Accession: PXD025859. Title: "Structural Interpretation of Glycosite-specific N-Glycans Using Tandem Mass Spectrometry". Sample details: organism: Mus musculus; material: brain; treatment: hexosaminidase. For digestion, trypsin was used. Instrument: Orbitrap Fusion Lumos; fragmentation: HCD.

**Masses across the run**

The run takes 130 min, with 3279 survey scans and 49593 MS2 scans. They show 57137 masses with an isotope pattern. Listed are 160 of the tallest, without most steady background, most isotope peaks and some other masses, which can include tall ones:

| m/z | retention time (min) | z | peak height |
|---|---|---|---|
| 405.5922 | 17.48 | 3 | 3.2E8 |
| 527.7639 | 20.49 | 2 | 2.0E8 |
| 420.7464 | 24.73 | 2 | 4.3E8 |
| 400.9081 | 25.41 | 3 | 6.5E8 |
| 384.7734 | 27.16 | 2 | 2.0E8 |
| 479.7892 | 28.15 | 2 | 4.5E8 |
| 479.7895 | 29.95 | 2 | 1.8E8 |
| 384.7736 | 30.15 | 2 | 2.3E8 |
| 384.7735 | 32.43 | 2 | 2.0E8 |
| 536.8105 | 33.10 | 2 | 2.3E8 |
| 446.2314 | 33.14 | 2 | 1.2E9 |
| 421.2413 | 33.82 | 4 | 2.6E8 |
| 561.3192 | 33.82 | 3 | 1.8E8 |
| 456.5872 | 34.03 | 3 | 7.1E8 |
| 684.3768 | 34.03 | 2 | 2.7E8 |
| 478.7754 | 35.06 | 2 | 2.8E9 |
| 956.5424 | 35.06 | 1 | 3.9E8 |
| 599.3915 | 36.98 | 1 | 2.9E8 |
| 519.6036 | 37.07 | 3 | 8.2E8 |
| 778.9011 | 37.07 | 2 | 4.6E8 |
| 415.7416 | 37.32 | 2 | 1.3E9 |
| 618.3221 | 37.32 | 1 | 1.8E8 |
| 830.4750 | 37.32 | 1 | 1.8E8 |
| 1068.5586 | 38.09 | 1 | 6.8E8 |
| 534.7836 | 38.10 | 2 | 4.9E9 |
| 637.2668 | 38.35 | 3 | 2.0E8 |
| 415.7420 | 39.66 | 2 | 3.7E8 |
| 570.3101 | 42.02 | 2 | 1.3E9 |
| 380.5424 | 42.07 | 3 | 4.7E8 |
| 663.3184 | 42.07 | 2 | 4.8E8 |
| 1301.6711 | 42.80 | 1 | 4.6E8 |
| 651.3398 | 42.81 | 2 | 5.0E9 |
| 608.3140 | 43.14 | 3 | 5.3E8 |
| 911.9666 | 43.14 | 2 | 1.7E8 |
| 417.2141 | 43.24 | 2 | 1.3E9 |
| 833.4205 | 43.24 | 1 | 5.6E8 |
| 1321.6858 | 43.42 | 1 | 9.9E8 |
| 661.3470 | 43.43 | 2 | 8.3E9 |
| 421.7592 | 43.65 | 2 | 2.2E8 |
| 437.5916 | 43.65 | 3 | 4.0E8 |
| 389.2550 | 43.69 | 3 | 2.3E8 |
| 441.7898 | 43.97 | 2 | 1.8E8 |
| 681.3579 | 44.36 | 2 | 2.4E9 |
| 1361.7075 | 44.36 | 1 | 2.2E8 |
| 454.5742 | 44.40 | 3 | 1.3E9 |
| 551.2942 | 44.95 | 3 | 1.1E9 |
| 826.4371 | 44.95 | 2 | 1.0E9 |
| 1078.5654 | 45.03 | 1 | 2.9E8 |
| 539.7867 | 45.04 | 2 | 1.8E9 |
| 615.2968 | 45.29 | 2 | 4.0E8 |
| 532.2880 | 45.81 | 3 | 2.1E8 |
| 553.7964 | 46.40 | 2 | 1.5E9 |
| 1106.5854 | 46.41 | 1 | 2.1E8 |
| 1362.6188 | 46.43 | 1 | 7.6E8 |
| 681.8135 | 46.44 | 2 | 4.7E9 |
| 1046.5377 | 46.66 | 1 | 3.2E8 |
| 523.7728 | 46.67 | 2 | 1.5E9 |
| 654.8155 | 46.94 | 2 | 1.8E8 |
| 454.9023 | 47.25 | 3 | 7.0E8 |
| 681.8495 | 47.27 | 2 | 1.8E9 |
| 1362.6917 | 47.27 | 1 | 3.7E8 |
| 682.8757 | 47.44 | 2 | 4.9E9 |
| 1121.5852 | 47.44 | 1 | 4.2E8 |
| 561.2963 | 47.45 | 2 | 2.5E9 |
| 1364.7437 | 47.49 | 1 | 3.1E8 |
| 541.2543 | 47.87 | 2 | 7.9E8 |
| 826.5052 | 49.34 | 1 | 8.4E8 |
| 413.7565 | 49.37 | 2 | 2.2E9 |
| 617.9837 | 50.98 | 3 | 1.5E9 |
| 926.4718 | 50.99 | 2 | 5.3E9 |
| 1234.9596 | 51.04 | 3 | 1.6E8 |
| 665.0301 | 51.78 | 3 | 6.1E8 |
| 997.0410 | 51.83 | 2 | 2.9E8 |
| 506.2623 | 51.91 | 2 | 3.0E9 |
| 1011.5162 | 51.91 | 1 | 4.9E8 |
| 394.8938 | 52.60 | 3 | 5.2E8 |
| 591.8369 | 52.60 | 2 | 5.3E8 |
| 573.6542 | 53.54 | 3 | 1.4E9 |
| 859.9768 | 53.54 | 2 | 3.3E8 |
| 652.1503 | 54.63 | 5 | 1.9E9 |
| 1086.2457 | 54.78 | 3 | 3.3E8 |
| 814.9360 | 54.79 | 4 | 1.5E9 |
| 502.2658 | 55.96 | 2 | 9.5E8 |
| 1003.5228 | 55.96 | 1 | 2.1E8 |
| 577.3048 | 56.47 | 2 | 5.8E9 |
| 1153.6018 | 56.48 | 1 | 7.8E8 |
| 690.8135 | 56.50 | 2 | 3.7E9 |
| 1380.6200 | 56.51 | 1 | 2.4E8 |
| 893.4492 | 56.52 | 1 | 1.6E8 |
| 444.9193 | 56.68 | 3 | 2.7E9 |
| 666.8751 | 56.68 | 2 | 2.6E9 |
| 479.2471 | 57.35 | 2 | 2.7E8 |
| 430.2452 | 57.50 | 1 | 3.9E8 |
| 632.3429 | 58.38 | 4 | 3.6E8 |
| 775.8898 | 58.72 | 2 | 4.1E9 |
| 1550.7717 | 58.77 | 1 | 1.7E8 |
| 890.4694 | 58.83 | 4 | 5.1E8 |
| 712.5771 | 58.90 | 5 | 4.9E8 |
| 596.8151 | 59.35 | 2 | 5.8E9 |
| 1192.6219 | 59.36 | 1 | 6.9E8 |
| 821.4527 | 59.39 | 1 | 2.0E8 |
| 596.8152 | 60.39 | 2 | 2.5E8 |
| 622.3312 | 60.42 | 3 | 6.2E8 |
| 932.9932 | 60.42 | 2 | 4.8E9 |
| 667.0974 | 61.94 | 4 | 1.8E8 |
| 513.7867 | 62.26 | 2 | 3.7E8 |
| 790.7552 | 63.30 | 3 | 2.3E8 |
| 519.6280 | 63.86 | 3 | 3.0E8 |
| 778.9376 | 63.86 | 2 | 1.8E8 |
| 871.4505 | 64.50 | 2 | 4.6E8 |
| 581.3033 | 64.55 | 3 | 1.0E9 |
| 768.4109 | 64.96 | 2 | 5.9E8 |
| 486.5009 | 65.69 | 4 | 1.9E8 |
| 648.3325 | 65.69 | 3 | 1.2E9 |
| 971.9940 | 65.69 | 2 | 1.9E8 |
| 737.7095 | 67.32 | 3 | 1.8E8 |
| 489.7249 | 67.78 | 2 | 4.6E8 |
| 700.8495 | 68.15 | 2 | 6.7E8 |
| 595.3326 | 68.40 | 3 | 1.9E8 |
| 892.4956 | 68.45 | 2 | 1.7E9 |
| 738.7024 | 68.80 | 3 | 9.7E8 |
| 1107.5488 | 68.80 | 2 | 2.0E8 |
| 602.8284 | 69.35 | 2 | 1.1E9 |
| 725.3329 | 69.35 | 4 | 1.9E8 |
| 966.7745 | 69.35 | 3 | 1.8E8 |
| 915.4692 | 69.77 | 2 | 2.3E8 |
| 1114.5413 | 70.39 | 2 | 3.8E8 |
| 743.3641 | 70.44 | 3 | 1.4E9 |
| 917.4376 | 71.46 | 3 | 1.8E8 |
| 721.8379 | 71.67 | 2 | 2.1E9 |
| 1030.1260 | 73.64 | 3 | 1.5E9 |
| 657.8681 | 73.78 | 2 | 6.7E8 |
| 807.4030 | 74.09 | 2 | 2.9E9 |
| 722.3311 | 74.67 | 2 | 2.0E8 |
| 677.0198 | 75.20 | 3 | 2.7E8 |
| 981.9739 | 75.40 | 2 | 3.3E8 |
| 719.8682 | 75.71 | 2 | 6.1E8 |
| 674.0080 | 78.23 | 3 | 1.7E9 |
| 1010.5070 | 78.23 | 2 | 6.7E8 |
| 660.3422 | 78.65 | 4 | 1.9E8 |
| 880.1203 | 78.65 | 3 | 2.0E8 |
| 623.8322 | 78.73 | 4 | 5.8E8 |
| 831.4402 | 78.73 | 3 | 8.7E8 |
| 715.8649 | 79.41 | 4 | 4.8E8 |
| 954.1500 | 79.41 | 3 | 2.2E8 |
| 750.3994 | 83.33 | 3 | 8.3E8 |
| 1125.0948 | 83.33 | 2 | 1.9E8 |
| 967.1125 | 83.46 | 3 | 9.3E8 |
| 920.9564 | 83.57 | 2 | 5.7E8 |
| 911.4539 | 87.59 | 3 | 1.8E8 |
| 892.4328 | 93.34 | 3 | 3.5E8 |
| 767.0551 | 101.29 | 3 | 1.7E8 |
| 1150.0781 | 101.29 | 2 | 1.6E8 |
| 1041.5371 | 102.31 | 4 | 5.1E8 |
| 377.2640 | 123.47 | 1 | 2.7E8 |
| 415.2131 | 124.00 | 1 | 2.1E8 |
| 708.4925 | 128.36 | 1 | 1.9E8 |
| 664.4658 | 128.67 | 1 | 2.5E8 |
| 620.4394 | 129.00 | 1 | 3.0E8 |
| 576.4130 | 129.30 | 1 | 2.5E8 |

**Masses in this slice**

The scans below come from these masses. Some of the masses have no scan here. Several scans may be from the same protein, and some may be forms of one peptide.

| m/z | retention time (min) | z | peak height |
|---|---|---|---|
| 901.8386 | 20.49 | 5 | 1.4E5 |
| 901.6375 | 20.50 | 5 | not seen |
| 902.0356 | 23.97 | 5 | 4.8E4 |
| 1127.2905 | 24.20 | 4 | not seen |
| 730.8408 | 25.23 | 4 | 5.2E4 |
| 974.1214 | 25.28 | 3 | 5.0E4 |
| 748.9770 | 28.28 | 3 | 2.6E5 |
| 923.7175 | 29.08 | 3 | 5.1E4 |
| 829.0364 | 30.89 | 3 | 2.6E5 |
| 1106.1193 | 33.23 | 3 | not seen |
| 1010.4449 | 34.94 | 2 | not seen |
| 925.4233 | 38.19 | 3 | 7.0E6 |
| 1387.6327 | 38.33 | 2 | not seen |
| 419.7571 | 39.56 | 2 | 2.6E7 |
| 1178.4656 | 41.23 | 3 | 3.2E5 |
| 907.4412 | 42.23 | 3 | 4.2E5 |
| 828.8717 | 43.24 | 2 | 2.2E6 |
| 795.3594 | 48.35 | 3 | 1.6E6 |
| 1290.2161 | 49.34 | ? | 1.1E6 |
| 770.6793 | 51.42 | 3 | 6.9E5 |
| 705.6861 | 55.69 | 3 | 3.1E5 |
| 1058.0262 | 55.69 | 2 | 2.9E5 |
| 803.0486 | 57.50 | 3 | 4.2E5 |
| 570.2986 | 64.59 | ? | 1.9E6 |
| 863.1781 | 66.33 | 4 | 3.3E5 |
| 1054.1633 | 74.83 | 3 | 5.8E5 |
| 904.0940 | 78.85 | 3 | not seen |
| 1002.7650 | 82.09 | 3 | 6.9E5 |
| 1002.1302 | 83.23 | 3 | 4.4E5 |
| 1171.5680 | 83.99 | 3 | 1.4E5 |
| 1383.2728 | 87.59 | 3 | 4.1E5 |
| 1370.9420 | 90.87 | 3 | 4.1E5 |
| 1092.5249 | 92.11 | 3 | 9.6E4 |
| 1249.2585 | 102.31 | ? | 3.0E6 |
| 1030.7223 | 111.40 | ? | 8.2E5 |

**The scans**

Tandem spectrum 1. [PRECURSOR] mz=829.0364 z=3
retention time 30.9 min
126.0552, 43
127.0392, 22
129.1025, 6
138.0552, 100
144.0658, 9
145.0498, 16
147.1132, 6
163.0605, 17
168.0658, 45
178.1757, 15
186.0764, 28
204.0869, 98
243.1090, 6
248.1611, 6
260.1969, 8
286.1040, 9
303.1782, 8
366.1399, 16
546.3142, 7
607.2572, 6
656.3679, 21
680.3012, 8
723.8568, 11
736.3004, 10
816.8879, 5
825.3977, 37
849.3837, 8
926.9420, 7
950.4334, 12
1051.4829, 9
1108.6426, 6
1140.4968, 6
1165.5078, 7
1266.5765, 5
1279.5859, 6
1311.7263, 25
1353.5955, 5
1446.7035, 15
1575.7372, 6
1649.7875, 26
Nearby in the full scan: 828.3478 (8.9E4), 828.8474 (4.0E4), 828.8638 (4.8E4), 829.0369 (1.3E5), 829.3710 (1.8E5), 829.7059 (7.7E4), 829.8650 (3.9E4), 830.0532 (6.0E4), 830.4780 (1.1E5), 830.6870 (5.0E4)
Likeliest peptide: NQKDEINETDLK, glycosylated (about 1038 Da of glycan, composition uncertain)
Estimated confidence: 0.90
Peak assignments: y1-18 129.1025, HexNAc fragment oxonium 138.0552, HexNAc fragment oxonium 144.0658, y1 147.1132, HexNAc-2H2O oxonium 168.0658, HexNAc-H2O oxonium 186.0764, HexNAc oxonium 204.0869, b2 243.1090, y2 260.1969, HexHexNAc oxonium 366.1399, Y0^2 723.8568, Y1^2 825.3977, Y2^2 926.9420, Y0 1446.7035, Y1 1649.7875

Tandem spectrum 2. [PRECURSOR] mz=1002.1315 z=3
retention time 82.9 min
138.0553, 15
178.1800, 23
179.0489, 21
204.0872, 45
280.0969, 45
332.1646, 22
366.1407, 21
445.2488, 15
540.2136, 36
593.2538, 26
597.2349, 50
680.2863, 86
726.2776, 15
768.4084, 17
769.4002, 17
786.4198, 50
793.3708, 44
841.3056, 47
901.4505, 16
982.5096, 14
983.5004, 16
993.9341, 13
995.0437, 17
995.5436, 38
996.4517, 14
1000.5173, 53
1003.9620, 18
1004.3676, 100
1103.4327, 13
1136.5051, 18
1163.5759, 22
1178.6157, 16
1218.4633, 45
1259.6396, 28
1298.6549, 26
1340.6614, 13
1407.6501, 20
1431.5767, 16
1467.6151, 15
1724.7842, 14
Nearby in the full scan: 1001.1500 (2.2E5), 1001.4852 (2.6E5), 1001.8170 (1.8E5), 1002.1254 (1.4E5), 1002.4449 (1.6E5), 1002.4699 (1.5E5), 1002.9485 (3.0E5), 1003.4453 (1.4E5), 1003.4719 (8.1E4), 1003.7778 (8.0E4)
Likeliest peptide: LSTSSLSSTGSSSLLEDSEDDLLSDSESR
Estimated confidence: 0.60
Peak assignments: y5 593.2538, y6 680.2863, y7 793.3708, precursor-17^3 996.4517, y10 1136.5051, y13 1467.6151

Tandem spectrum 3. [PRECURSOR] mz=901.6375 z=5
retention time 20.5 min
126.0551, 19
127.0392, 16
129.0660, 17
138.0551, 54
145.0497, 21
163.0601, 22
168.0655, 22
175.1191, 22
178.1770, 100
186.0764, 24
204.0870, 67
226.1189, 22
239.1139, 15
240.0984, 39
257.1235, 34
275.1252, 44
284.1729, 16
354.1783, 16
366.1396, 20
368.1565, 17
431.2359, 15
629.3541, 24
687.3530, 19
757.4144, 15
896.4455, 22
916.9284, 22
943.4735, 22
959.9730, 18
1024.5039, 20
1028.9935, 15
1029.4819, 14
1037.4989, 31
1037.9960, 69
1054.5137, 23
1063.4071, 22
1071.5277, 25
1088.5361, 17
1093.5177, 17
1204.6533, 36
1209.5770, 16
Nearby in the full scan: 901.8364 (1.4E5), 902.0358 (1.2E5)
Likeliest peptide: HHLLQQQQQQQHQQQQQQQPQQQQQQHQQQQQQQR
Estimated confidence: 0.90
Peak assignments: y1 175.1191, b2 275.1252, QQP internal 354.1783, y3 431.2359, b5 629.3541, y5 687.3530, b6 757.4144, y7 943.4735, b15^2 959.9730, y16-17^2 1028.9935, y16^2 1037.4989, y16^2 iso1 1037.9960, y8 1071.5277

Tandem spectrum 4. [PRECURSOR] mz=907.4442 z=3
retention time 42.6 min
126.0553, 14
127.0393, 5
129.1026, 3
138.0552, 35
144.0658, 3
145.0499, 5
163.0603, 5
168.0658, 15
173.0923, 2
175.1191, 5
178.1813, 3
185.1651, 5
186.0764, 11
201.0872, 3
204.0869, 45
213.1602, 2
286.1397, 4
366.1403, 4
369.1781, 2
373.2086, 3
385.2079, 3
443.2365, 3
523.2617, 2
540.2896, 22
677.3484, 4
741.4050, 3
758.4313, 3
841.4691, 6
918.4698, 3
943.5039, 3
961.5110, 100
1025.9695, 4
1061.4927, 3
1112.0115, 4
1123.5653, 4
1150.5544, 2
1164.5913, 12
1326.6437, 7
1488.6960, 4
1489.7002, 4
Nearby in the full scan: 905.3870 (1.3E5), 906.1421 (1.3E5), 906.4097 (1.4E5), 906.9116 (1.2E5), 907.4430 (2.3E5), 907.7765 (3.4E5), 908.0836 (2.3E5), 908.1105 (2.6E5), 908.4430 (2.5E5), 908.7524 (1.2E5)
Likeliest peptide: VLDGLTAGSSSASQQQQQQ[+0.9840]QHPPGNR
Estimated confidence: 0.15
Could also be: VLDGLTAGSSSASQQQQQ[+0.9840]QQHPPGNR (confidence 0.10); VLDGLTAGSSSASQQQQ[+0.9840]QQQHPPGNR (confidence 0.10); VLDGLTAGSSSASQ[+0.9840]QQQQQQHPPGNR (confidence 0.10)
Localization is not certain.
Peak assignments (first sequence): y1 175.1191, a2 185.1651, b2 213.1602, b4 385.2079, y4 443.2365, y5-17 523.2617, y5 540.2896, y6 677.3484, y19^2 1025.9695, y20^2 1061.4927, y21^2 1112.0115

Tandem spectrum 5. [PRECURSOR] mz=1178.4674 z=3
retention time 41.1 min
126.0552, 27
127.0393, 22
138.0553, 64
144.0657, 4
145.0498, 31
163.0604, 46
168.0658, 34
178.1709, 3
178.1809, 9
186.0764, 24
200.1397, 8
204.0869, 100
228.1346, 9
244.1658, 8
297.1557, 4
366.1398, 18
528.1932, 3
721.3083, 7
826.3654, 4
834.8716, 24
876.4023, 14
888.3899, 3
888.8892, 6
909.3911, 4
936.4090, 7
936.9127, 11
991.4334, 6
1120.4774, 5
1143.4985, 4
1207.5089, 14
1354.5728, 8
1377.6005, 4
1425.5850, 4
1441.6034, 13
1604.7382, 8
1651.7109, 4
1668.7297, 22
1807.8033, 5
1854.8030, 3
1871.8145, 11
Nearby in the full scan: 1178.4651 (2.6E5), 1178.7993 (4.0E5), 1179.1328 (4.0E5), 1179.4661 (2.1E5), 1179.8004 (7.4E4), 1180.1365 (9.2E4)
Likeliest peptide: N[+1864.6342]LSFSEDGYQM[+15.9949]HPK
Estimated confidence: 0.90
Peak assignments: HexNAc fragment oxonium 138.0553, HexNAc fragment oxonium 144.0657, HexNAc-2H2O oxonium 168.0658, HexNAc-H2O oxonium 186.0764, a2 200.1397, HexNAc oxonium 204.0869, b2 228.1346, y2 244.1658, b3-18 297.1557, HexHexNAc oxonium 366.1398, Hex2HexNAc oxonium 528.1932, y12^2 721.3083, Y0^2 834.8716, y7 876.4023, Y1^2 936.4090, Y1^2 iso1 936.9127, y8 991.4334, y9 1120.4774, y10 1207.5089, y11 1354.5728, b12 1425.5850, y12 1441.6034, Y0 1668.7297, Y1 1871.8145

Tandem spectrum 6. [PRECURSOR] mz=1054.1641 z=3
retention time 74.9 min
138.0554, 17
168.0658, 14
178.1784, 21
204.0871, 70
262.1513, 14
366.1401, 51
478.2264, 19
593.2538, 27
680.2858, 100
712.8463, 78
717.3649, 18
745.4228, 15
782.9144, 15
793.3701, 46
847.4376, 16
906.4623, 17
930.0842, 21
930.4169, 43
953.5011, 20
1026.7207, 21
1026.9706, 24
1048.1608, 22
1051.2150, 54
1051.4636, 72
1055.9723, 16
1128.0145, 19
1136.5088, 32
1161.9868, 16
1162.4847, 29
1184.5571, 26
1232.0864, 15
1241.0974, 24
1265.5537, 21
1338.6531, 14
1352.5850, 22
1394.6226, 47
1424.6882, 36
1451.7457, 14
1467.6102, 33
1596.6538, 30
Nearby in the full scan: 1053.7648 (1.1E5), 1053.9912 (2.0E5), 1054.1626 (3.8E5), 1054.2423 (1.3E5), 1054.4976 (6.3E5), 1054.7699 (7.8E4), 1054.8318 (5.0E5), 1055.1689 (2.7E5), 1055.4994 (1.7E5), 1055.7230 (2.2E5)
Likeliest peptide: RLSTSSLSSTGSSSLLEDSEDDLLSDSESR
Estimated confidence: 0.90
Peak assignments: y2 262.1513, y4 478.2264, y5 593.2538, y6 680.2858, b15-18^2 717.3649, b7 745.4228, b16^2 782.9144, y7 793.3701, b17^2 847.4376, y8 906.4623, precursor-18^3 1048.1608, b22^2 1128.0145, y10 1136.5088, b23^2 1184.5571, b24-18^2 1232.0864, b24^2 1241.0974, y11 1265.5537, b14 1338.6531, y12 1352.5850, b15 1451.7457, y13 1467.6102, y14 1596.6538

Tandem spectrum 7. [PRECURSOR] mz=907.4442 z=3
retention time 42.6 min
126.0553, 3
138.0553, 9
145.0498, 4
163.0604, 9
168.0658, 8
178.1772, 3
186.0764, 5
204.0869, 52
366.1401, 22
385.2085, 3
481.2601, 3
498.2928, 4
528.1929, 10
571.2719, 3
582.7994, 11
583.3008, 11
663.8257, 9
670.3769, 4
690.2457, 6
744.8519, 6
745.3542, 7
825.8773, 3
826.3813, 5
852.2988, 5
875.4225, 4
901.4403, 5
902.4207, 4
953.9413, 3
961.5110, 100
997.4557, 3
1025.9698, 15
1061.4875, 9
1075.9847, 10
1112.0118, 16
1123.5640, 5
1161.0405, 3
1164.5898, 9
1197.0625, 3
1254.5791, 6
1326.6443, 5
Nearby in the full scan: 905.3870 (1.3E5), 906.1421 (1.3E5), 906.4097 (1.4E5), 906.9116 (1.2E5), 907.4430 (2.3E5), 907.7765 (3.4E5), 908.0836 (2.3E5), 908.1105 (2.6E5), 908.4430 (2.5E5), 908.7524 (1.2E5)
Likeliest peptide: VLDGLTAGSSSASQQQQQQQHPPGN[+0.9840]R
Estimated confidence: 0.15
Could also be: VLDGLTAGSSSASQQQQQQ[+0.9840]QHPPGNR (confidence 0.10); VLDGLTAGSSSASQQQQQQQ[+0.9840]HPPGNR (confidence 0.10); VLDGLTAGSSSASQ[+0.9840]QQQQQQHPPGNR (confidence 0.10)
Localization is not certain.
Peak assignments (first sequence): b4 385.2085, b5 498.2928, b7 670.3769, precursor-18^3 901.4403, y17^2 953.9413, y18^2 997.4557, y19^2 1025.9698, y20^2 1061.4875, y21^2 1112.0118, y23^2 1197.0625, y24^2 1254.5791

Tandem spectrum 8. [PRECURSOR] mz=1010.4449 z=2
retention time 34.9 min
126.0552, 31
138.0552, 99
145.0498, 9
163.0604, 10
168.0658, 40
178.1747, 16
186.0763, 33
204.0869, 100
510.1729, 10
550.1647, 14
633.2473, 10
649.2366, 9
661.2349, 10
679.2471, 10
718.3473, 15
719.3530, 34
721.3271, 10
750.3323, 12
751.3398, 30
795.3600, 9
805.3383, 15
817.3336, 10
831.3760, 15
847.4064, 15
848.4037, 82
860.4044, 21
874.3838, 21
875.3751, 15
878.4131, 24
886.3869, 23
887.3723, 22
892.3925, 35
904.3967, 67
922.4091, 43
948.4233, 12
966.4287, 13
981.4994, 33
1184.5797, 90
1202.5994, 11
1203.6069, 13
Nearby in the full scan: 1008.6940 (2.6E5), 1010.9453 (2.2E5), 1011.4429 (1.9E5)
Likeliest peptide: no peptide assigned

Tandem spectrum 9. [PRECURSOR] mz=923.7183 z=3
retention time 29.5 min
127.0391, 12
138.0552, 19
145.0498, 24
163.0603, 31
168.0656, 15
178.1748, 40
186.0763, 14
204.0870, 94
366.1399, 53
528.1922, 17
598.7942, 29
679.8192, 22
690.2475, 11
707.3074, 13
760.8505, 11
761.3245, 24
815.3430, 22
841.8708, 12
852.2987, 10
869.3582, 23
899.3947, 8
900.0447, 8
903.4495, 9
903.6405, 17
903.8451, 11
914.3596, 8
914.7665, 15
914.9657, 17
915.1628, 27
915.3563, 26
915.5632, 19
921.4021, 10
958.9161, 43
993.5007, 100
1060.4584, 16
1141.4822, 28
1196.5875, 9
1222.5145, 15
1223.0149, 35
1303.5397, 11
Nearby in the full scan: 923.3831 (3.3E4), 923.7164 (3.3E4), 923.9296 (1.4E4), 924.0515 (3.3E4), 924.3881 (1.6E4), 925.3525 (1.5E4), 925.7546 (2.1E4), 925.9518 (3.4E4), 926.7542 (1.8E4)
Likeliest peptide: unidentified

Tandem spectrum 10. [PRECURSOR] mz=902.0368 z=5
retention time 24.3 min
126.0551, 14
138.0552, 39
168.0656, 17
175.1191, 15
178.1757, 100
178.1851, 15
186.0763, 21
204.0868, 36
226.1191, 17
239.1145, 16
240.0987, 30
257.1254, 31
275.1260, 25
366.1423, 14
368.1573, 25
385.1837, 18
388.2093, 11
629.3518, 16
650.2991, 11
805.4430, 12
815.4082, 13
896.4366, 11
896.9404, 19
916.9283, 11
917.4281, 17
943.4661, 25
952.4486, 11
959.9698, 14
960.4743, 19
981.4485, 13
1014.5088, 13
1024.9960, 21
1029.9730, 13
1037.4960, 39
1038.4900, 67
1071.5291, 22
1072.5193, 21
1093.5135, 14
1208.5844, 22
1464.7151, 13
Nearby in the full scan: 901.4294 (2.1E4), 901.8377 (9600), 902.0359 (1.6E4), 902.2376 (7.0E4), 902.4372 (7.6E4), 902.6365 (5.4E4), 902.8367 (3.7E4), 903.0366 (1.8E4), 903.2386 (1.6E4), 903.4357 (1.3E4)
Likeliest peptide: HHLLQQQQ[+0.9840]QQQHQQQQQQQPQQQQQQHQQQQQQQR with an M+1 precursor
Estimated confidence: 0.35
Could also be: HHLLQQQQ[+0.9840]QQQHQQQQ[+0.9840]QQQPQQQQQQHQQQQQQQR (confidence 0.10); HHLLQQQ[+0.9840]QQQQHQQQQ[+0.9840]QQQPQQQQQQHQQQQQQQR (confidence 0.10); HHLLQQ[+0.9840]QQQQQHQQQQ[+0.9840]QQQPQQQQQQHQQQQQQQR (confidence 0.10)
Peak assignments (first sequence): y1 175.1191, b2 275.1260, QQQ internal 385.1837, b3 388.2093, b5 629.3518, y6 815.4082, b14^2 896.4366, b14^2 iso1 896.9404, y7 943.4661, b15^2 960.4743, b8 1014.5088, y16^2 1037.4960, y8 1071.5291, y9 1208.5844, y11 1464.7151

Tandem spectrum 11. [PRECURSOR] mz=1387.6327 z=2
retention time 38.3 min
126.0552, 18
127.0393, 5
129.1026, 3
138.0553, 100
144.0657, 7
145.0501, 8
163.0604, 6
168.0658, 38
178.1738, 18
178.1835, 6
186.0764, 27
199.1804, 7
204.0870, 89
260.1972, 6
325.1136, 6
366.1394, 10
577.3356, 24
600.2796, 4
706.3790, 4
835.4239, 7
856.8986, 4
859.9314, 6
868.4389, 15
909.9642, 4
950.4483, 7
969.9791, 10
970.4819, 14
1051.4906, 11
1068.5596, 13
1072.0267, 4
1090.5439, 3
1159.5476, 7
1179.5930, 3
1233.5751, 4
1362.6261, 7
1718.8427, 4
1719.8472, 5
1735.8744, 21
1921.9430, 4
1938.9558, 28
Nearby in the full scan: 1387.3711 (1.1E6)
Likeliest peptide: IISENKTDEEPGYIK carrying about 1038 Da of N-glycan of unsettled composition
Estimated confidence: 0.90
Peak assignments: y1-18 129.1026, HexNAc fragment oxonium 138.0553, HexNAc fragment oxonium 144.0657, HexNAc-2H2O oxonium 168.0658, HexNAc-H2O oxonium 186.0764, a2 199.1804, HexNAc oxonium 204.0870, y2 260.1972, HexHexNAc oxonium 366.1394, y5 577.3356, y6 706.3790, y7 835.4239, Y0^2 868.4389, y8 950.4483, Y1^2 969.9791, Y1^2 iso1 970.4819, y9 1051.4906, b10 1159.5476, y10 1179.5930, Y4^2 1233.5751, Y0 1735.8744, Y1 1938.9558

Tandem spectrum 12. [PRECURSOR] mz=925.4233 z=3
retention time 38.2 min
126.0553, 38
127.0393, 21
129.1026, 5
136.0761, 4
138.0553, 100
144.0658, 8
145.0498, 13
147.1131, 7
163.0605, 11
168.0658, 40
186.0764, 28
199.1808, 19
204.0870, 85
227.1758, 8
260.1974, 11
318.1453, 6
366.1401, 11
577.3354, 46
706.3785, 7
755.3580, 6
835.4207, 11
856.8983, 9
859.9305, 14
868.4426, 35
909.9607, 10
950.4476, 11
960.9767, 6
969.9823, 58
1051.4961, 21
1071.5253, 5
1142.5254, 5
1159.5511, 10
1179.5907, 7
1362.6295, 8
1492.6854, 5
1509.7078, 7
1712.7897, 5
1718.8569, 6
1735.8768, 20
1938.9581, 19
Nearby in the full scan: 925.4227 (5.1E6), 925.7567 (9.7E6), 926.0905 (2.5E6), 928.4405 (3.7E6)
Likeliest peptide: IISENKTDEEPGYIK carrying about 1038 Da of N-glycan of unsettled composition
Estimated confidence: 0.90
Peak assignments: y1-18 129.1026, Imm-Y 136.0761, HexNAc fragment oxonium 138.0553, HexNAc fragment oxonium 144.0658, y1 147.1131, HexNAc-2H2O oxonium 168.0658, HexNAc-H2O oxonium 186.0764, a2 199.1808, HexNAc oxonium 204.0870, b2 227.1758, y2 260.1974, PGY internal 318.1453, HexHexNAc oxonium 366.1401, y5 577.3354, y6 706.3785, y13^2 755.3580, y7 835.4207, Y0^2 868.4426, y8 950.4476, Y1^2 969.9823, y9 1051.4961, Y2^2 1071.5253, b10-17 1142.5254, b10 1159.5511, y10 1179.5907, y13-17 1492.6854, y13 1509.7078, Y0 1735.8768, Y1 1938.9581

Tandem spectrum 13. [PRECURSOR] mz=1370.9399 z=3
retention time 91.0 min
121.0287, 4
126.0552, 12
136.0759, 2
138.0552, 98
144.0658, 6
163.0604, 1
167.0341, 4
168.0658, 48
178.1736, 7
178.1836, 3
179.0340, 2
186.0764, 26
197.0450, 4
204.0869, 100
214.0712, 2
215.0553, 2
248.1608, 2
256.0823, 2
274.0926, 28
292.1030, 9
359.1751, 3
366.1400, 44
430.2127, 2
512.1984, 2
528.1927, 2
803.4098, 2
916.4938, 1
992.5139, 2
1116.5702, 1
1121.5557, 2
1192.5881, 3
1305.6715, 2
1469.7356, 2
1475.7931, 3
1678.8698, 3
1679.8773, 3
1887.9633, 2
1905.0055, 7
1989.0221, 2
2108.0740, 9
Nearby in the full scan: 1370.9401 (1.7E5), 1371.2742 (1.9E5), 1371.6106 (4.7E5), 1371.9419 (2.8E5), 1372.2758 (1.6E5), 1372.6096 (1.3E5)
Likeliest peptide: LMNAPLYLAEWQNITK, glycosylated (about 2206 Da of glycan, composition uncertain)
Estimated confidence: 0.90
Peak assignments: Imm-Y 136.0759, HexNAc fragment oxonium 138.0552, HexNAc fragment oxonium 144.0658, HexNAc-2H2O oxonium 168.0658, HexNAc-H2O oxonium 186.0764, HexNAc oxonium 204.0869, y2 248.1608, NeuAc-H2O oxonium 274.0926, NeuAc oxonium 292.1030, b3 359.1751, HexHexNAc oxonium 366.1400, b4 430.2127, HexHexNAcFuc oxonium 512.1984, Hex2HexNAc oxonium 528.1927, b7 803.4098, b8 916.4938, b10 1116.5702, y12 1475.7931, Y0 1905.0055, Y1 2108.0740

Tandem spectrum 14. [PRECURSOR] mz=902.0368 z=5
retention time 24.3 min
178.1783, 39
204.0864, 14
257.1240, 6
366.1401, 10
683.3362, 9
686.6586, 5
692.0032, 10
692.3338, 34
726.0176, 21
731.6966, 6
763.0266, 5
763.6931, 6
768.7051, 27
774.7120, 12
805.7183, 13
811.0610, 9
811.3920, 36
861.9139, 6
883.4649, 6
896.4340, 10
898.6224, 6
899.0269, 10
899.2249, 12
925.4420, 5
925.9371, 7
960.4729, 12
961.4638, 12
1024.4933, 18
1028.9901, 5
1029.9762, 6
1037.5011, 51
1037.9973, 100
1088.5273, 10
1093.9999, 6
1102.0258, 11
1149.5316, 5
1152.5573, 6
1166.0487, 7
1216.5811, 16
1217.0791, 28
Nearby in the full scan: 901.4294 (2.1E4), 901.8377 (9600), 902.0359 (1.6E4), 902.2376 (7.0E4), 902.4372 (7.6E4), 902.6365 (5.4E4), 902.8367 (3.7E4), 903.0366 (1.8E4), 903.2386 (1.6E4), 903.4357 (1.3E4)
Likeliest peptide: no peptide assigned

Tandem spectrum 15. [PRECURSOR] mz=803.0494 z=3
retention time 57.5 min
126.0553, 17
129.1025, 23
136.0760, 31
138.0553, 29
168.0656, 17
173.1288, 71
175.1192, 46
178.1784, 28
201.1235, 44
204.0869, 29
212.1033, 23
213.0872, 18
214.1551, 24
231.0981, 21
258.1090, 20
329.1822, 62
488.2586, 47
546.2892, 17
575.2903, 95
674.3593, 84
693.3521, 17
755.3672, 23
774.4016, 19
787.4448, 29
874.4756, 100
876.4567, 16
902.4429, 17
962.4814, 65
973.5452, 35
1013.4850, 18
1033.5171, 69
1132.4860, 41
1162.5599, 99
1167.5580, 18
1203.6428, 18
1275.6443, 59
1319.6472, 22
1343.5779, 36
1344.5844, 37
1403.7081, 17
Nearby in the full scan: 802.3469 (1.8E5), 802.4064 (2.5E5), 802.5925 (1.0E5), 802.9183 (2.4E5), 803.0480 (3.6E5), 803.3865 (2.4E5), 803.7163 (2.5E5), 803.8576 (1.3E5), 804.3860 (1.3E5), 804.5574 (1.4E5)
Likeliest peptide: QEVSGTEQDTETEVSLVSGQQR
Estimated confidence: 0.90
Peak assignments: y1 175.1192, b2 258.1090, a3 329.1822, y4 488.2586, y5 575.2903, y6 674.3593, y7 787.4448, y8 874.4756, y9 973.5452, y11 1203.6428
Apparently also in the isolation window: TVQIEASTVEIEER, 2+, precursor 802.41. Ions: b2 201.1235, y4 546.2892, y6 774.4016, y8 962.4814, y9 1033.5171, y10 1162.5599, y11 1275.6443, y12 1403.7081

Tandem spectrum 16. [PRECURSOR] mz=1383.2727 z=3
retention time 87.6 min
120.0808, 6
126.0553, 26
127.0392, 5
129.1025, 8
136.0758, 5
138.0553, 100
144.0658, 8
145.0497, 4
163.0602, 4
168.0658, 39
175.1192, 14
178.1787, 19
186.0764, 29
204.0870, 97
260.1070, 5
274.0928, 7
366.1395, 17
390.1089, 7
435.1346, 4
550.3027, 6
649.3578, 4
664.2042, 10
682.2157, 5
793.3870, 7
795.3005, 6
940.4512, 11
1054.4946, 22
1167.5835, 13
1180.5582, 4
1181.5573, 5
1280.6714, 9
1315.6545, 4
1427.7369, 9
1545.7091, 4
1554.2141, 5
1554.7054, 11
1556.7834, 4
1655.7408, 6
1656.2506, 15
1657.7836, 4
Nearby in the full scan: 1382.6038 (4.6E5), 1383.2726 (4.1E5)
Likeliest peptide: EYC[+57.0215]NDLKPSDNNTEFLLNFNEFIDR with an N-glycan of about 1038 Da, composition not settled, taking the precursor as the M+2 isotope peak
Estimated confidence: 0.90
Peak assignments: Imm-F 120.0808, Imm-Y 136.0758, HexNAc fragment oxonium 138.0553, HexNAc fragment oxonium 144.0658, HexNAc-2H2O oxonium 168.0658, y1 175.1192, HexNAc-H2O oxonium 186.0764, HexNAc oxonium 204.0870, HexHexNAc oxonium 366.1395, C[+57.0215]ND internal 390.1089, b3-18 435.1346, y4 550.3027, b5-18 664.2042, b5 682.2157, y6 793.3870, b6 795.3005, y7 940.4512, y8 1054.4946, y9 1167.5835, y10 1280.6714, y11 1427.7369, Y0^2 1554.2141, Y0^2 iso1 1554.7054, y12 1556.7834, Y1^2 1655.7408, Y1^2 iso1 1656.2506

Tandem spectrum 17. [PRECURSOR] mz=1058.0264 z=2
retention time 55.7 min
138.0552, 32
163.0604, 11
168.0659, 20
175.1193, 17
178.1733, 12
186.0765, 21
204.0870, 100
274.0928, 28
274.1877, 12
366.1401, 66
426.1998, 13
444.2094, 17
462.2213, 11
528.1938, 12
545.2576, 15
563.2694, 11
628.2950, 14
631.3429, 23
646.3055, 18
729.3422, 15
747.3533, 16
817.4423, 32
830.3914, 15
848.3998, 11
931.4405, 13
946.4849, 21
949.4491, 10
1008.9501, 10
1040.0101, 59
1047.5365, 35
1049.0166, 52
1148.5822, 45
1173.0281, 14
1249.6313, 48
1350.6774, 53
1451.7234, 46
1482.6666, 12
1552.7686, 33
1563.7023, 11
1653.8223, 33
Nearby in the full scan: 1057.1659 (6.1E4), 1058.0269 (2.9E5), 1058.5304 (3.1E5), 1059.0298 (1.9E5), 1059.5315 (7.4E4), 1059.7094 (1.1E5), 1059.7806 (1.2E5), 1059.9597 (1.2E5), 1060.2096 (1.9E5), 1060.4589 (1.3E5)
Likeliest peptide: TTSTATTTTTTTESVEEVVR
Estimated confidence: 0.99
Peak assignments: y1 175.1193, y2 274.1877, b5-18 444.2094, b5 462.2213, b6-18 545.2576, b6 563.2694, y5 631.3429, b7-18 646.3055, b8-18 747.3533, y7 817.4423, b9-18 848.3998, y8 946.4849, b10-18 949.4491, y9 1047.5365, precursor-18^2 1049.0166, y10 1148.5822, y11 1249.6313, y12 1350.6774, y13 1451.7234, y14 1552.7686, y15 1653.8223

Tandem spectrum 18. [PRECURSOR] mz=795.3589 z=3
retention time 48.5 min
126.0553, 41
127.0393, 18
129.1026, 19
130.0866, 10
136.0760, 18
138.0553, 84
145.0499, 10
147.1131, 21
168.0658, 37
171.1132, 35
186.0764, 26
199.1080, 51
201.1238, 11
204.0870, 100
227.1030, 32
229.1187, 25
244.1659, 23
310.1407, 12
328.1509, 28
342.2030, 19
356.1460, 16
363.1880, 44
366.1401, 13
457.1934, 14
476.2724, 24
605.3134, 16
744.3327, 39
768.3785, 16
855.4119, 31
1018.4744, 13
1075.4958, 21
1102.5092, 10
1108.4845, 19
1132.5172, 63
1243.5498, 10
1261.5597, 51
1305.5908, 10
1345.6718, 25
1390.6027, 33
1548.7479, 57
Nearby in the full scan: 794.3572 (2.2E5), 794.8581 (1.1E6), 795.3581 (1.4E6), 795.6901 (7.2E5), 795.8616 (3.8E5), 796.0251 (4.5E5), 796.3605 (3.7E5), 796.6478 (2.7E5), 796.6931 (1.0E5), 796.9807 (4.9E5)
Likeliest peptide: VELVAMNETDPK, glycosylated (about 1038 Da of glycan, composition uncertain)
Estimated confidence: 0.90
Peak assignments: y1-18 129.1026, y1-17 130.0866, HexNAc fragment oxonium 138.0553, y1 147.1131, HexNAc-2H2O oxonium 168.0658, VA internal 171.1132, HexNAc-H2O oxonium 186.0764, a2 201.1238, HexNAc oxonium 204.0870, b2 229.1187, y2 244.1659, b3 342.2030, HexHexNAc oxonium 366.1401, b10 1102.5092, Y0 1345.6718, Y1 1548.7479

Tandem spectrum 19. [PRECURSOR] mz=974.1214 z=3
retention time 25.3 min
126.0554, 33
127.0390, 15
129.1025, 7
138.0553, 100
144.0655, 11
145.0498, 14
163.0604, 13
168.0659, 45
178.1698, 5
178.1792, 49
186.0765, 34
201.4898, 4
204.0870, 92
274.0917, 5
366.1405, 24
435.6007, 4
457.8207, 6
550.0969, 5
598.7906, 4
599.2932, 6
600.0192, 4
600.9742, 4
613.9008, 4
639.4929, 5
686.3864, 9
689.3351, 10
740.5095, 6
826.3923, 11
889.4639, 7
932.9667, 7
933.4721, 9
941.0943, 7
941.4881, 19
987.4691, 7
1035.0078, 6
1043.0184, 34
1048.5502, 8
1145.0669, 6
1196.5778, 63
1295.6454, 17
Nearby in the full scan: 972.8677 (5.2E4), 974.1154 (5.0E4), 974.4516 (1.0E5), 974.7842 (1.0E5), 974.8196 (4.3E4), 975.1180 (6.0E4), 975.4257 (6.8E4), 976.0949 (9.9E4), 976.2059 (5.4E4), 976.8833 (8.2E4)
Likeliest peptide: KNASSVVPSSVHNSANQR carrying about 1038 Da of N-glycan of unsettled composition
Estimated confidence: 0.90
Peak assignments: HexNAc fragment oxonium 138.0553, HexNAc fragment oxonium 144.0655, HexNAc-2H2O oxonium 168.0659, HexNAc-H2O oxonium 186.0765, HexNAc oxonium 204.0870, HexHexNAc oxonium 366.1405, y11^2 598.7906, b7 686.3864, y6 689.3351, y7 826.3923, Y0^2 941.4881, Y1^2 1043.0184, y11 1196.5778, y12 1295.6454

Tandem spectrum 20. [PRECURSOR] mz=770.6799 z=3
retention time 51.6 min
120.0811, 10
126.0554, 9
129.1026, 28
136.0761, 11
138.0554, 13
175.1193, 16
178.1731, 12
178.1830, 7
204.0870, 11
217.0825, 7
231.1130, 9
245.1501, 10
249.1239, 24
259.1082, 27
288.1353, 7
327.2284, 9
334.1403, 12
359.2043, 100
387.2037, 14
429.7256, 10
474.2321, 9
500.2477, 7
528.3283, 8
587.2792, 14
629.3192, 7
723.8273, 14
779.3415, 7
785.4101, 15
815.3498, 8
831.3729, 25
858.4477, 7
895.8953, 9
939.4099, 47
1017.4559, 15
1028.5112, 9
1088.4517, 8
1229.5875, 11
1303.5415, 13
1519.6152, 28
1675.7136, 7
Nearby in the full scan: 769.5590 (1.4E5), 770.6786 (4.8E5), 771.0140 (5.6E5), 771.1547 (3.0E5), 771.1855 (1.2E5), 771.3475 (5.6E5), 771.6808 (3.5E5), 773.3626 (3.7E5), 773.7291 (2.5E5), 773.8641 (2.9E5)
Likeliest peptide: EFGVSESQGTDAEDLRDDPSR
Estimated confidence: 0.99
Peak assignments: Imm-F 120.0811, y1 175.1193, SE internal 217.0825, a2 249.1239, b2-18 259.1082, b3 334.1403, y3 359.2043, y7^2 429.7256, y4 474.2321, DLRD internal 500.2477, y10^2 587.2792, y13^2 723.8273, y14-17^2 779.3415, y15^2 831.3729, y7 858.4477, y16^2 895.8953, y17^2 939.4099, y19^2 1017.4559

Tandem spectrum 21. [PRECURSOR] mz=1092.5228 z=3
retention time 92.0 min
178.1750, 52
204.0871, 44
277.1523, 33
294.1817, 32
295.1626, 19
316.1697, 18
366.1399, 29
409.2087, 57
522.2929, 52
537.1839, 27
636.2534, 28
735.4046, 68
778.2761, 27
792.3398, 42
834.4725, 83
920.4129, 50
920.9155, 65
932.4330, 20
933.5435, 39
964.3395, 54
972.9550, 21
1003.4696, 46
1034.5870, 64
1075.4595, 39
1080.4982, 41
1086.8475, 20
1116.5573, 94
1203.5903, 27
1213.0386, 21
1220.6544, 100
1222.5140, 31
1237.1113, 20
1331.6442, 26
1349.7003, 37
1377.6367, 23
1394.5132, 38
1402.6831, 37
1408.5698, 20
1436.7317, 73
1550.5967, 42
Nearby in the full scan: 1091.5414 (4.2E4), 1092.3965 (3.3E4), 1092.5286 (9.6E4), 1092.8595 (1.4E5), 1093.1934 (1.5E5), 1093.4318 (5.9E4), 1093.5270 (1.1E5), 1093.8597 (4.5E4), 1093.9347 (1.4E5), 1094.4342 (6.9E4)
Likeliest peptide: LAMLSQC[+57.0215]QALSQAC[+57.0215]NYSEGETVVNVLDFK
Estimated confidence: 0.99
Peak assignments: y2-17 277.1523, y2 294.1817, b3 316.1697, y3 409.2087, y4 522.2929, y6 735.4046, y7 834.4725, b8 932.4330, y8 933.5435, y17^2 972.9550, b9 1003.4696, y9 1034.5870, y19^2 1080.4982, precursor-17^3 1086.8475, b10 1116.5573, b11 1203.5903, y11 1220.6544, b12 1331.6442, y12 1349.7003, b13 1402.6831, y13 1436.7317

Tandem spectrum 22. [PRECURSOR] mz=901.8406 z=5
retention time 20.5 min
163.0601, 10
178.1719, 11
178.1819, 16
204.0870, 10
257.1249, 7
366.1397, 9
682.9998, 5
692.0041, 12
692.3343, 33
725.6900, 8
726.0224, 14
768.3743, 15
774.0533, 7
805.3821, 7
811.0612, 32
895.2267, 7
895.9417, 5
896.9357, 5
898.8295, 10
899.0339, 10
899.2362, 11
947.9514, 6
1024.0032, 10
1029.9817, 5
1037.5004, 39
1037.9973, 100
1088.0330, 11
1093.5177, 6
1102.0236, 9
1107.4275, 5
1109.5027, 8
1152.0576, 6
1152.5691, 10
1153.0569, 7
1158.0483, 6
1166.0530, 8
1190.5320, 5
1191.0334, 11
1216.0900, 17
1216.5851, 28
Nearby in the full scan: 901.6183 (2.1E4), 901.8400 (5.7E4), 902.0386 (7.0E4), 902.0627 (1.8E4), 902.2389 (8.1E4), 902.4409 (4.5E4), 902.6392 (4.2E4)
Likeliest peptide: no confident match

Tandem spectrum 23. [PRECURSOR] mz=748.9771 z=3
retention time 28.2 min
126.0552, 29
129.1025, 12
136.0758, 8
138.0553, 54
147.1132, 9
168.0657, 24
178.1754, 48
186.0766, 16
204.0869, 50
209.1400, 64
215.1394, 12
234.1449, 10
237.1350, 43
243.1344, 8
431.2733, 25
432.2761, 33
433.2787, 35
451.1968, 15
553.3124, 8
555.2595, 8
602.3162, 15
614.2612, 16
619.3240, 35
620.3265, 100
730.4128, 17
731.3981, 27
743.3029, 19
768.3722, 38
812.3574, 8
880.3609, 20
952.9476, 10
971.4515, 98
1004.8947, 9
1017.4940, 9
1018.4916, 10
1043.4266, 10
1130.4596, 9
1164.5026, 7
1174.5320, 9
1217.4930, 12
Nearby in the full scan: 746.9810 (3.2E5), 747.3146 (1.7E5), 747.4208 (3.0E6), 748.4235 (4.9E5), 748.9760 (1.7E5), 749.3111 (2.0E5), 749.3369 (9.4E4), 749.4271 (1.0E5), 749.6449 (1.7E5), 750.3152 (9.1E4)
Likeliest peptide: HVTSNASDSESSYHEYGC[+57.0215]SK
Estimated confidence: 0.99
Peak assignments: y1-18 129.1025, Imm-Y 136.0758, y1 147.1132, a2 209.1400, y2 234.1449, b2 237.1350, y4 451.1968, y5 614.2612, y6 743.3029, b8 812.3574, y7 880.3609, y18^2 1004.8947, y8 1043.4266, y9 1130.4596, y10 1217.4930

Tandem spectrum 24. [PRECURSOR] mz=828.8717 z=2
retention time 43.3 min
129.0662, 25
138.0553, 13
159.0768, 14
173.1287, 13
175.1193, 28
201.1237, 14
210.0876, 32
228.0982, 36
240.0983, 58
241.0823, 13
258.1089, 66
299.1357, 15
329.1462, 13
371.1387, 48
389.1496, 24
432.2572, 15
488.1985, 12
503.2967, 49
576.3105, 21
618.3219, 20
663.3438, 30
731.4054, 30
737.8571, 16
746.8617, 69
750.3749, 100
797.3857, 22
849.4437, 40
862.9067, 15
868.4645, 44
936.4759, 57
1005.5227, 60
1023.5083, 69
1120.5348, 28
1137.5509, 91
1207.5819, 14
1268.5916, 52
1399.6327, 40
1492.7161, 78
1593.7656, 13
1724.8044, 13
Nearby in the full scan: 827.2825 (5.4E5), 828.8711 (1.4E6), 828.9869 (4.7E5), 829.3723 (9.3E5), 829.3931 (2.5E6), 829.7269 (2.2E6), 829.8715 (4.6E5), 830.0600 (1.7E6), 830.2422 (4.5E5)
Likeliest peptide: EQMMNSSVSSGSGSLR
Estimated confidence: 0.99
Peak assignments: SL-28 internal 173.1287, y1 175.1193, SL internal 201.1237, b2-18 240.0983, b2-17 241.0823, b2 258.1089, b3-18 371.1387, b3 389.1496, y4 432.2572, y6 576.3105, y7 663.3438, y8 750.3749, y9 849.4437, y10 936.4759, y11 1023.5083, y12-17 1120.5348, y12 1137.5509, y13 1268.5916, y14 1399.6327

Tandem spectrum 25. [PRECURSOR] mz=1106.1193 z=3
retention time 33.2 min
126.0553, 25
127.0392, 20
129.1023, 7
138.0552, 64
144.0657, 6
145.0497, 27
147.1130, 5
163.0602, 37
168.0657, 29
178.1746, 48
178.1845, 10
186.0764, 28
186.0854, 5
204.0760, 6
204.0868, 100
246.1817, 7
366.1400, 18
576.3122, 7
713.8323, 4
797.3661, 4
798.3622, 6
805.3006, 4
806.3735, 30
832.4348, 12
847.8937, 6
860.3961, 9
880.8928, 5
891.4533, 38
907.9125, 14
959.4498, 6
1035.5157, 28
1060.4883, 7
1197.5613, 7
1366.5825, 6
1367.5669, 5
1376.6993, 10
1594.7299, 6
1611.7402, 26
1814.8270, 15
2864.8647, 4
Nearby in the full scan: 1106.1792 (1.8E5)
Likeliest peptide: N[+1702.5813]ATQHTSGYFGSDVK with an M+2 precursor
Estimated confidence: 0.90
Peak assignments: y1-18 129.1023, HexNAc fragment oxonium 138.0552, HexNAc fragment oxonium 144.0657, y1 147.1130, HexNAc-2H2O oxonium 168.0657, HexNAc-H2O oxonium 186.0764, b2 186.0854, HexNAc oxonium 204.0868, y2 246.1817, HexHexNAc oxonium 366.1400, y13^2 713.8323, b8 797.3661, y7-17 798.3622, Y0^2 806.3735, Y1^2 907.9125, y9 959.4498, y10 1060.4883, y11 1197.5613, b13 1366.5825, Y0 1611.7402, Y1 1814.8270

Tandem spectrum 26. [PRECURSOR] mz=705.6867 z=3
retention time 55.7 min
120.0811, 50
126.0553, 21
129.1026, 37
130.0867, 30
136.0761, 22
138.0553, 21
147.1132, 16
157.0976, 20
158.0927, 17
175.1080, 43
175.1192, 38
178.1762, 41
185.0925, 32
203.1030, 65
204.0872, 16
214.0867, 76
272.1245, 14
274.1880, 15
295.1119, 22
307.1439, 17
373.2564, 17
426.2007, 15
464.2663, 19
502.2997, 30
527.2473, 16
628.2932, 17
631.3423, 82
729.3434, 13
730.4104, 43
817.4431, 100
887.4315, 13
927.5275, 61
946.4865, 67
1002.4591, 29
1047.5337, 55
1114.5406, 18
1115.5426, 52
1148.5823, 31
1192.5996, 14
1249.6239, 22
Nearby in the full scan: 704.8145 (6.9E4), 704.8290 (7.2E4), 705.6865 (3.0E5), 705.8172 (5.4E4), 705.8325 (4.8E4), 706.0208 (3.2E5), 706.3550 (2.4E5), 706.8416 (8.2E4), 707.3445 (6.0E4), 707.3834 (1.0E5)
The same neutral mass as scan 17, in a different charge state and at about the same time. Recurring here: that scan's y1, y2, y5, y7, y8, y9, y10 and y11.
Likeliest peptide: TTSTATTTTTTTESVEEVVR
Estimated confidence: 0.99
Peak assignments: y1-17 158.0927, a2 175.1080, y1 175.1192, b2-18 185.0925, b2 203.1030, b3-18 272.1245, y2 274.1880, y3 373.2564, y4 502.2997, y5 631.3423, y6 730.4104, y7 817.4431, y8 946.4865, y9 1047.5337, y10 1148.5823, y11 1249.6239

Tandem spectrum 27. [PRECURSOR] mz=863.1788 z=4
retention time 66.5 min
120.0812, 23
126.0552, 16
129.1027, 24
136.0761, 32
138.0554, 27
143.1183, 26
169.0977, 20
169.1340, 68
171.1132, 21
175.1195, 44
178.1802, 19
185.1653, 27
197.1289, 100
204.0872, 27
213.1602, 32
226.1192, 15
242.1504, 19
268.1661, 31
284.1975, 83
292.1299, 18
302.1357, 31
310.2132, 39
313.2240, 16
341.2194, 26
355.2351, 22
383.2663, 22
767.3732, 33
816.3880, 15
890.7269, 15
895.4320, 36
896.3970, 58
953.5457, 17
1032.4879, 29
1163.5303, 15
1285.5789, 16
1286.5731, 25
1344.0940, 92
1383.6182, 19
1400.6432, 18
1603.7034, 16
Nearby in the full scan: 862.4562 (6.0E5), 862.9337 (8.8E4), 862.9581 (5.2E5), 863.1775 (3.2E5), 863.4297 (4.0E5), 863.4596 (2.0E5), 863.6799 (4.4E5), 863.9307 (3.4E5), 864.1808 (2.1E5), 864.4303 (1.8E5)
Likeliest peptide: GIIVAPVLPGAYQQSHSQGYGYMHQTSVSSMR
Estimated confidence: 0.90
Peak assignments: Imm-Y 136.0761, a2 143.1183, AP internal 169.0977, PV-28 internal 169.1340, b2 171.1132, y1 175.1195, IV-28 internal 185.1653, PV internal 197.1289, IV internal 213.1602, PGA internal 226.1192, VAP internal 268.1661, b3 284.1975, YQ internal 292.1299, PVL internal 310.2132, b4 383.2663, y7 767.3732, y8 895.4320, y24^3 896.3970, y9 1032.4879, y10 1163.5303, y23-18^2 1286.5731, y24^2 1344.0940, y12 1383.6182, y25^2 1400.6432, y14 1603.7034

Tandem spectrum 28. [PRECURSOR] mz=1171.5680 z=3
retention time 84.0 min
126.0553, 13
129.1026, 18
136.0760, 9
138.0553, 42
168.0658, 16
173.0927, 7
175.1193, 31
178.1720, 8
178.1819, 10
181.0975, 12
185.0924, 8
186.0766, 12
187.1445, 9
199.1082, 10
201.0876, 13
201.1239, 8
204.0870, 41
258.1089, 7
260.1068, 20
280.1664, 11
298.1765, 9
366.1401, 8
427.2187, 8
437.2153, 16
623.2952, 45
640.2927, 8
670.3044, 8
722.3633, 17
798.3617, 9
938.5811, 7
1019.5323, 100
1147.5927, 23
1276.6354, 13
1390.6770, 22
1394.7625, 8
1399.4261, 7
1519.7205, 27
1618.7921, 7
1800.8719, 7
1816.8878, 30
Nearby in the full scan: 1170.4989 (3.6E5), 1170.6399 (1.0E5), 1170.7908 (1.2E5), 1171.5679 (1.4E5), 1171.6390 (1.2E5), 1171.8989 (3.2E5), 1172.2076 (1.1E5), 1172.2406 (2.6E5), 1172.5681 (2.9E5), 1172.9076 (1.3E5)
Likeliest peptide: AESTSSISSTNSLSAATTPTVENEQPSLVWFDR
Estimated confidence: 0.90
Peak assignments: a2 173.0927, y1 175.1193, TP-18 internal 181.0975, PS internal 185.0924, TP internal 199.1082, b2 201.0876, SI internal 201.1239, EQ internal 258.1089, PTV-18 internal 280.1664, PTV internal 298.1765, PTVE internal 427.2187, y3 437.2153, y4 623.2952, PTVENE internal 670.3044, y5 722.3633, y8 1019.5323, y9 1147.5927, y10 1276.6354, y11 1390.6770, y12 1519.7205, y13 1618.7921, y15 1816.8878

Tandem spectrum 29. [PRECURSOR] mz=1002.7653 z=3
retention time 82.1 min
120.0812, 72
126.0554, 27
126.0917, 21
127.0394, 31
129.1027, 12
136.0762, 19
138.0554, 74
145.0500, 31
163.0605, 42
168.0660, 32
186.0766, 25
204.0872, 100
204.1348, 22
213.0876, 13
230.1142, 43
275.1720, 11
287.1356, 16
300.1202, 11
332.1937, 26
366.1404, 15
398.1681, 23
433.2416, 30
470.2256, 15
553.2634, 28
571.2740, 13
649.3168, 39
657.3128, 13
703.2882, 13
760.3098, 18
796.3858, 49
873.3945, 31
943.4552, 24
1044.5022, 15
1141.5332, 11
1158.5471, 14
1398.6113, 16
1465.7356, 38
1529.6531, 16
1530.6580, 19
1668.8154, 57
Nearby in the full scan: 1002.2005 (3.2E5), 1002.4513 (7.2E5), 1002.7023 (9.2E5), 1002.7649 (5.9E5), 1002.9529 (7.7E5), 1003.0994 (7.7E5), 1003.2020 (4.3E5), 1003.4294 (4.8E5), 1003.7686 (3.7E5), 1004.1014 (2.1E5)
Likeliest peptide: none found

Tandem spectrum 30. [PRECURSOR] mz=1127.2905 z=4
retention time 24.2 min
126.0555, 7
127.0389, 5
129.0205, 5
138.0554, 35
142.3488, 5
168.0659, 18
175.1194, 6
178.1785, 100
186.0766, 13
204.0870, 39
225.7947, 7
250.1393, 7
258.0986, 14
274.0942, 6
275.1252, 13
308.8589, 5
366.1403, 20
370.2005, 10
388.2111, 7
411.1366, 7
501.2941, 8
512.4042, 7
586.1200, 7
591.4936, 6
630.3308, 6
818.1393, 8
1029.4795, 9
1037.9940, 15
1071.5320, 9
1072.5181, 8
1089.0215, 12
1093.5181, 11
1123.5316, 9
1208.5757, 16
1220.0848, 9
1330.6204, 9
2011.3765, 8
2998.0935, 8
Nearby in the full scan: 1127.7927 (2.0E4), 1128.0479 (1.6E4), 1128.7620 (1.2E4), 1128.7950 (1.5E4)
Likeliest peptide: unknown

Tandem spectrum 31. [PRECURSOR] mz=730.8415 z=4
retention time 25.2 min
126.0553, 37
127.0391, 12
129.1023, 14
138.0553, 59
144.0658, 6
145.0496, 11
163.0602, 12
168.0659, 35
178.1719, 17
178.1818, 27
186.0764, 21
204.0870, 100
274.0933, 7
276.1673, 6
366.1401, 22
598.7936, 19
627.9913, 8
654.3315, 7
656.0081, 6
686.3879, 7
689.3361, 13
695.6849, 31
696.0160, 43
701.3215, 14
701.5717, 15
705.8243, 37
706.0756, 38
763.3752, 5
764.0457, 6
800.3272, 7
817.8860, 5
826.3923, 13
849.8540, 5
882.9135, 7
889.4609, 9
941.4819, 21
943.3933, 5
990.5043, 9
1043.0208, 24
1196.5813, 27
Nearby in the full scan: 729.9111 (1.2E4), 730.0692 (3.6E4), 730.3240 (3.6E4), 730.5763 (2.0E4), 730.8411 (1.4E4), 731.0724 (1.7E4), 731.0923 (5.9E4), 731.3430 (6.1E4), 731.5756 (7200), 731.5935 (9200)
Likeliest peptide: KNASSVVPSSVHNSANQR carrying about 1038 Da of N-glycan of unsettled composition
Estimated confidence: 0.90
Peak assignments: HexNAc fragment oxonium 138.0553, HexNAc fragment oxonium 144.0658, HexNAc-2H2O oxonium 168.0659, HexNAc-H2O oxonium 186.0764, HexNAc oxonium 204.0870, HexHexNAc oxonium 366.1401, y11^2 598.7936, Y0^3 627.9913, b13^2 654.3315, b7 686.3879, y6 689.3361, Y1^3 695.6849, Y1^3 iso1 696.0160, Y2^3 763.3752, y7 826.3923, Y0^2 941.4819, Y1^2 1043.0208, y11 1196.5813

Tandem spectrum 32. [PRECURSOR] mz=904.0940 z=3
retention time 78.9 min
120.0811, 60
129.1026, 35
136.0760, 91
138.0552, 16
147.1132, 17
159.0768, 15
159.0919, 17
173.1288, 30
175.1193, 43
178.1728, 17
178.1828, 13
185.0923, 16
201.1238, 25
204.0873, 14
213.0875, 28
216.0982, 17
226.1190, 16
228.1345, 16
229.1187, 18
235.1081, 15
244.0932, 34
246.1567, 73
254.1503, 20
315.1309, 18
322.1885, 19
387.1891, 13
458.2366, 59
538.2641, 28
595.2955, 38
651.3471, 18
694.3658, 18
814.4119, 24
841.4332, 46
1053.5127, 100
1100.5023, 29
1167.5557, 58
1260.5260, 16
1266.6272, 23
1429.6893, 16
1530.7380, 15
Likeliest peptide: ASIDQADFQGFTYVNPDFVHPDAR
Estimated confidence: 0.99
Peak assignments: Imm-F 120.0811, Imm-Y 136.0760, b2 159.0768, SI-28 internal 173.1288, y1 175.1193, PD-28 internal 185.0923, SI internal 201.1238, PD internal 213.0875, DQ-28 internal 216.0982, ID internal 229.1187, DQ internal 244.0932, y2 246.1567, b3-18 254.1503, DQA internal 315.1309, b4 387.1891, y4 458.2366, y5 595.2955, y6 694.3658, y7 841.4332, y9 1053.5127, y10 1167.5557, y11 1266.6272, y12 1429.6893, y13 1530.7380

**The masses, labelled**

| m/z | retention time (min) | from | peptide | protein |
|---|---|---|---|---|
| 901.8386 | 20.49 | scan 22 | not assigned | - |
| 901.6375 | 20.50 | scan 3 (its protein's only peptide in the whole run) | HHLLQQQQQQQHQQQQQQQPQQQQQQHQQQQQQQR | Tbc1d5 (rests on one peptide) |
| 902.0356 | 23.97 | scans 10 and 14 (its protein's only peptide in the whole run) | HHLLQQQQ[+0.9840]QQQHQQQQQQQPQQQQQQHQQQQQQQR with an M+1 precursor (only a guess) | Tbc1d5, if the peptide is right (rests on one peptide) |
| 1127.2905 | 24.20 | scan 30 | not assigned | - |
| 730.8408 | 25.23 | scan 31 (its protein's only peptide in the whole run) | KNASSVVPSSVHNSANQR, glycosylated (about 1038 Da of glycan, composition uncertain) | Vstm2a (rests on one peptide) |
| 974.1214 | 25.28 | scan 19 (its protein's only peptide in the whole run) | KNASSVVPSSVHNSANQR plus an N-glycan near 1038 Da; its composition is open | Vstm2a (rests on one peptide) |
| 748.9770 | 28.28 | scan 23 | HVTSNASDSESSYHEYGC[+57.0215]SK | a variant or close relative of Dlg1 |
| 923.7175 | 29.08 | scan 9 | not assigned | - |
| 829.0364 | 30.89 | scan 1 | NQKDEINETDLK carrying about 1038 Da of N-glycan of unsettled composition | Slc3a2 |
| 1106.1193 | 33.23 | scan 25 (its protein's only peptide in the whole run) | N[+1702.5813]ATQHTSGYFGSDVK with an M+2 precursor | Celsr2 (rests on one peptide) |
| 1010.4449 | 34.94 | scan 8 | not assigned | - |
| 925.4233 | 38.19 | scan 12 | IISENKTDEEPGYIK, glycosylated (about 1038 Da of glycan, composition uncertain) | Grin2b |
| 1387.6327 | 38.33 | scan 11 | IISENKTDEEPGYIK with an N-glycan of about 1038 Da, composition not settled | Grin2b |
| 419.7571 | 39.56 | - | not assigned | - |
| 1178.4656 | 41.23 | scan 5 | N[+1864.6342]LSFSEDGYQM[+15.9949]HPK | Grin2b |
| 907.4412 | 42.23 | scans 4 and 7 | VLDGLTAGSSSASQQQQQQQHPPGN[+0.9840]R (only a guess) | Stxbp5, if the peptide is right |
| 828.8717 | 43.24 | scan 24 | EQMMNSSVSSGSGSLR | Dlg1 (or a close relative) |
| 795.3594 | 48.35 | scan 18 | VELVAMNETDPK plus an N-glycan near 1038 Da; its composition is open | Grin2b |
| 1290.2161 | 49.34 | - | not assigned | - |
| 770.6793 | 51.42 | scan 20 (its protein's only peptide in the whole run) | EFGVSESQGTDAEDLRDDPSR | Mia3 (rests on one peptide) |
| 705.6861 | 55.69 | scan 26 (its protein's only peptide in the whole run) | TTSTATTTTTTTESVEEVVR | App (rests on one peptide) |
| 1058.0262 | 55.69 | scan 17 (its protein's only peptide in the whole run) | TTSTATTTTTTTESVEEVVR | App (rests on one peptide) |
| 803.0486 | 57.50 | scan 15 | QEVSGTEQDTETEVSLVSGQQR | Ank1 |
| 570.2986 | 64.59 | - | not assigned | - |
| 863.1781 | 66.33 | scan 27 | GIIVAPVLPGAYQQSHSQGYGYMHQTSVSSMR | Nebl |
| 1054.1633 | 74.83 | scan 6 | RLSTSSLSSTGSSSLLEDSEDDLLSDSESR | Itpka |
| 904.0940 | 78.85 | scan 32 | ASIDQADFQGFTYVNPDFVHPDAR | Prkcg |
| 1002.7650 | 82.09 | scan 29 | not assigned | - |
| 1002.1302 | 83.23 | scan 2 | LSTSSLSSTGSSSLLEDSEDDLLSDSESR (uncertain) | Itpka, if the peptide is right |
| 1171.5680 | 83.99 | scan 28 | AESTSSISSTNSLSAATTPTVENEQPSLVWFDR | a variant or close relative of Sgip1 |
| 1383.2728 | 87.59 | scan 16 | EYC[+57.0215]NDLKPSDNNTEFLLNFNEFIDR carrying about 1038 Da of N-glycan of unsettled composition, taking the precursor as the M+2 isotope peak | Cacna2d1 |
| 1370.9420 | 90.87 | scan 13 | LMNAPLYLAEWQNITK carrying about 2206 Da of N-glycan of unsettled composition | Slc3a2 |
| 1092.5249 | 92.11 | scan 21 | LAMLSQC[+57.0215]QALSQAC[+57.0215]NYSEGETVVNVLDFK | Dip2b |
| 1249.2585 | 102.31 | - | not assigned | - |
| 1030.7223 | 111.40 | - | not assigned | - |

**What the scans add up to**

- Scans 1 and 13: 2 peptides of Amino acid transporter heavy chain SLC3A2 (Slc3a2, P10852). These scans cover residues 160-171 and 247-262 of its 526 residues.
- Scans 5, 11, 12 and 18: 3 peptides of Glutamate receptor ionotropic, NMDA 2B (Grin2b, Q01097). These scans cover residues 68-79, 348-361 and 440-454 of its 1482 residues.
- Scans 23 and 24: 2 peptides of Isoform 2 of Disks large homolog 1 (Dlg1, Q811D0-2) or of its close relatives.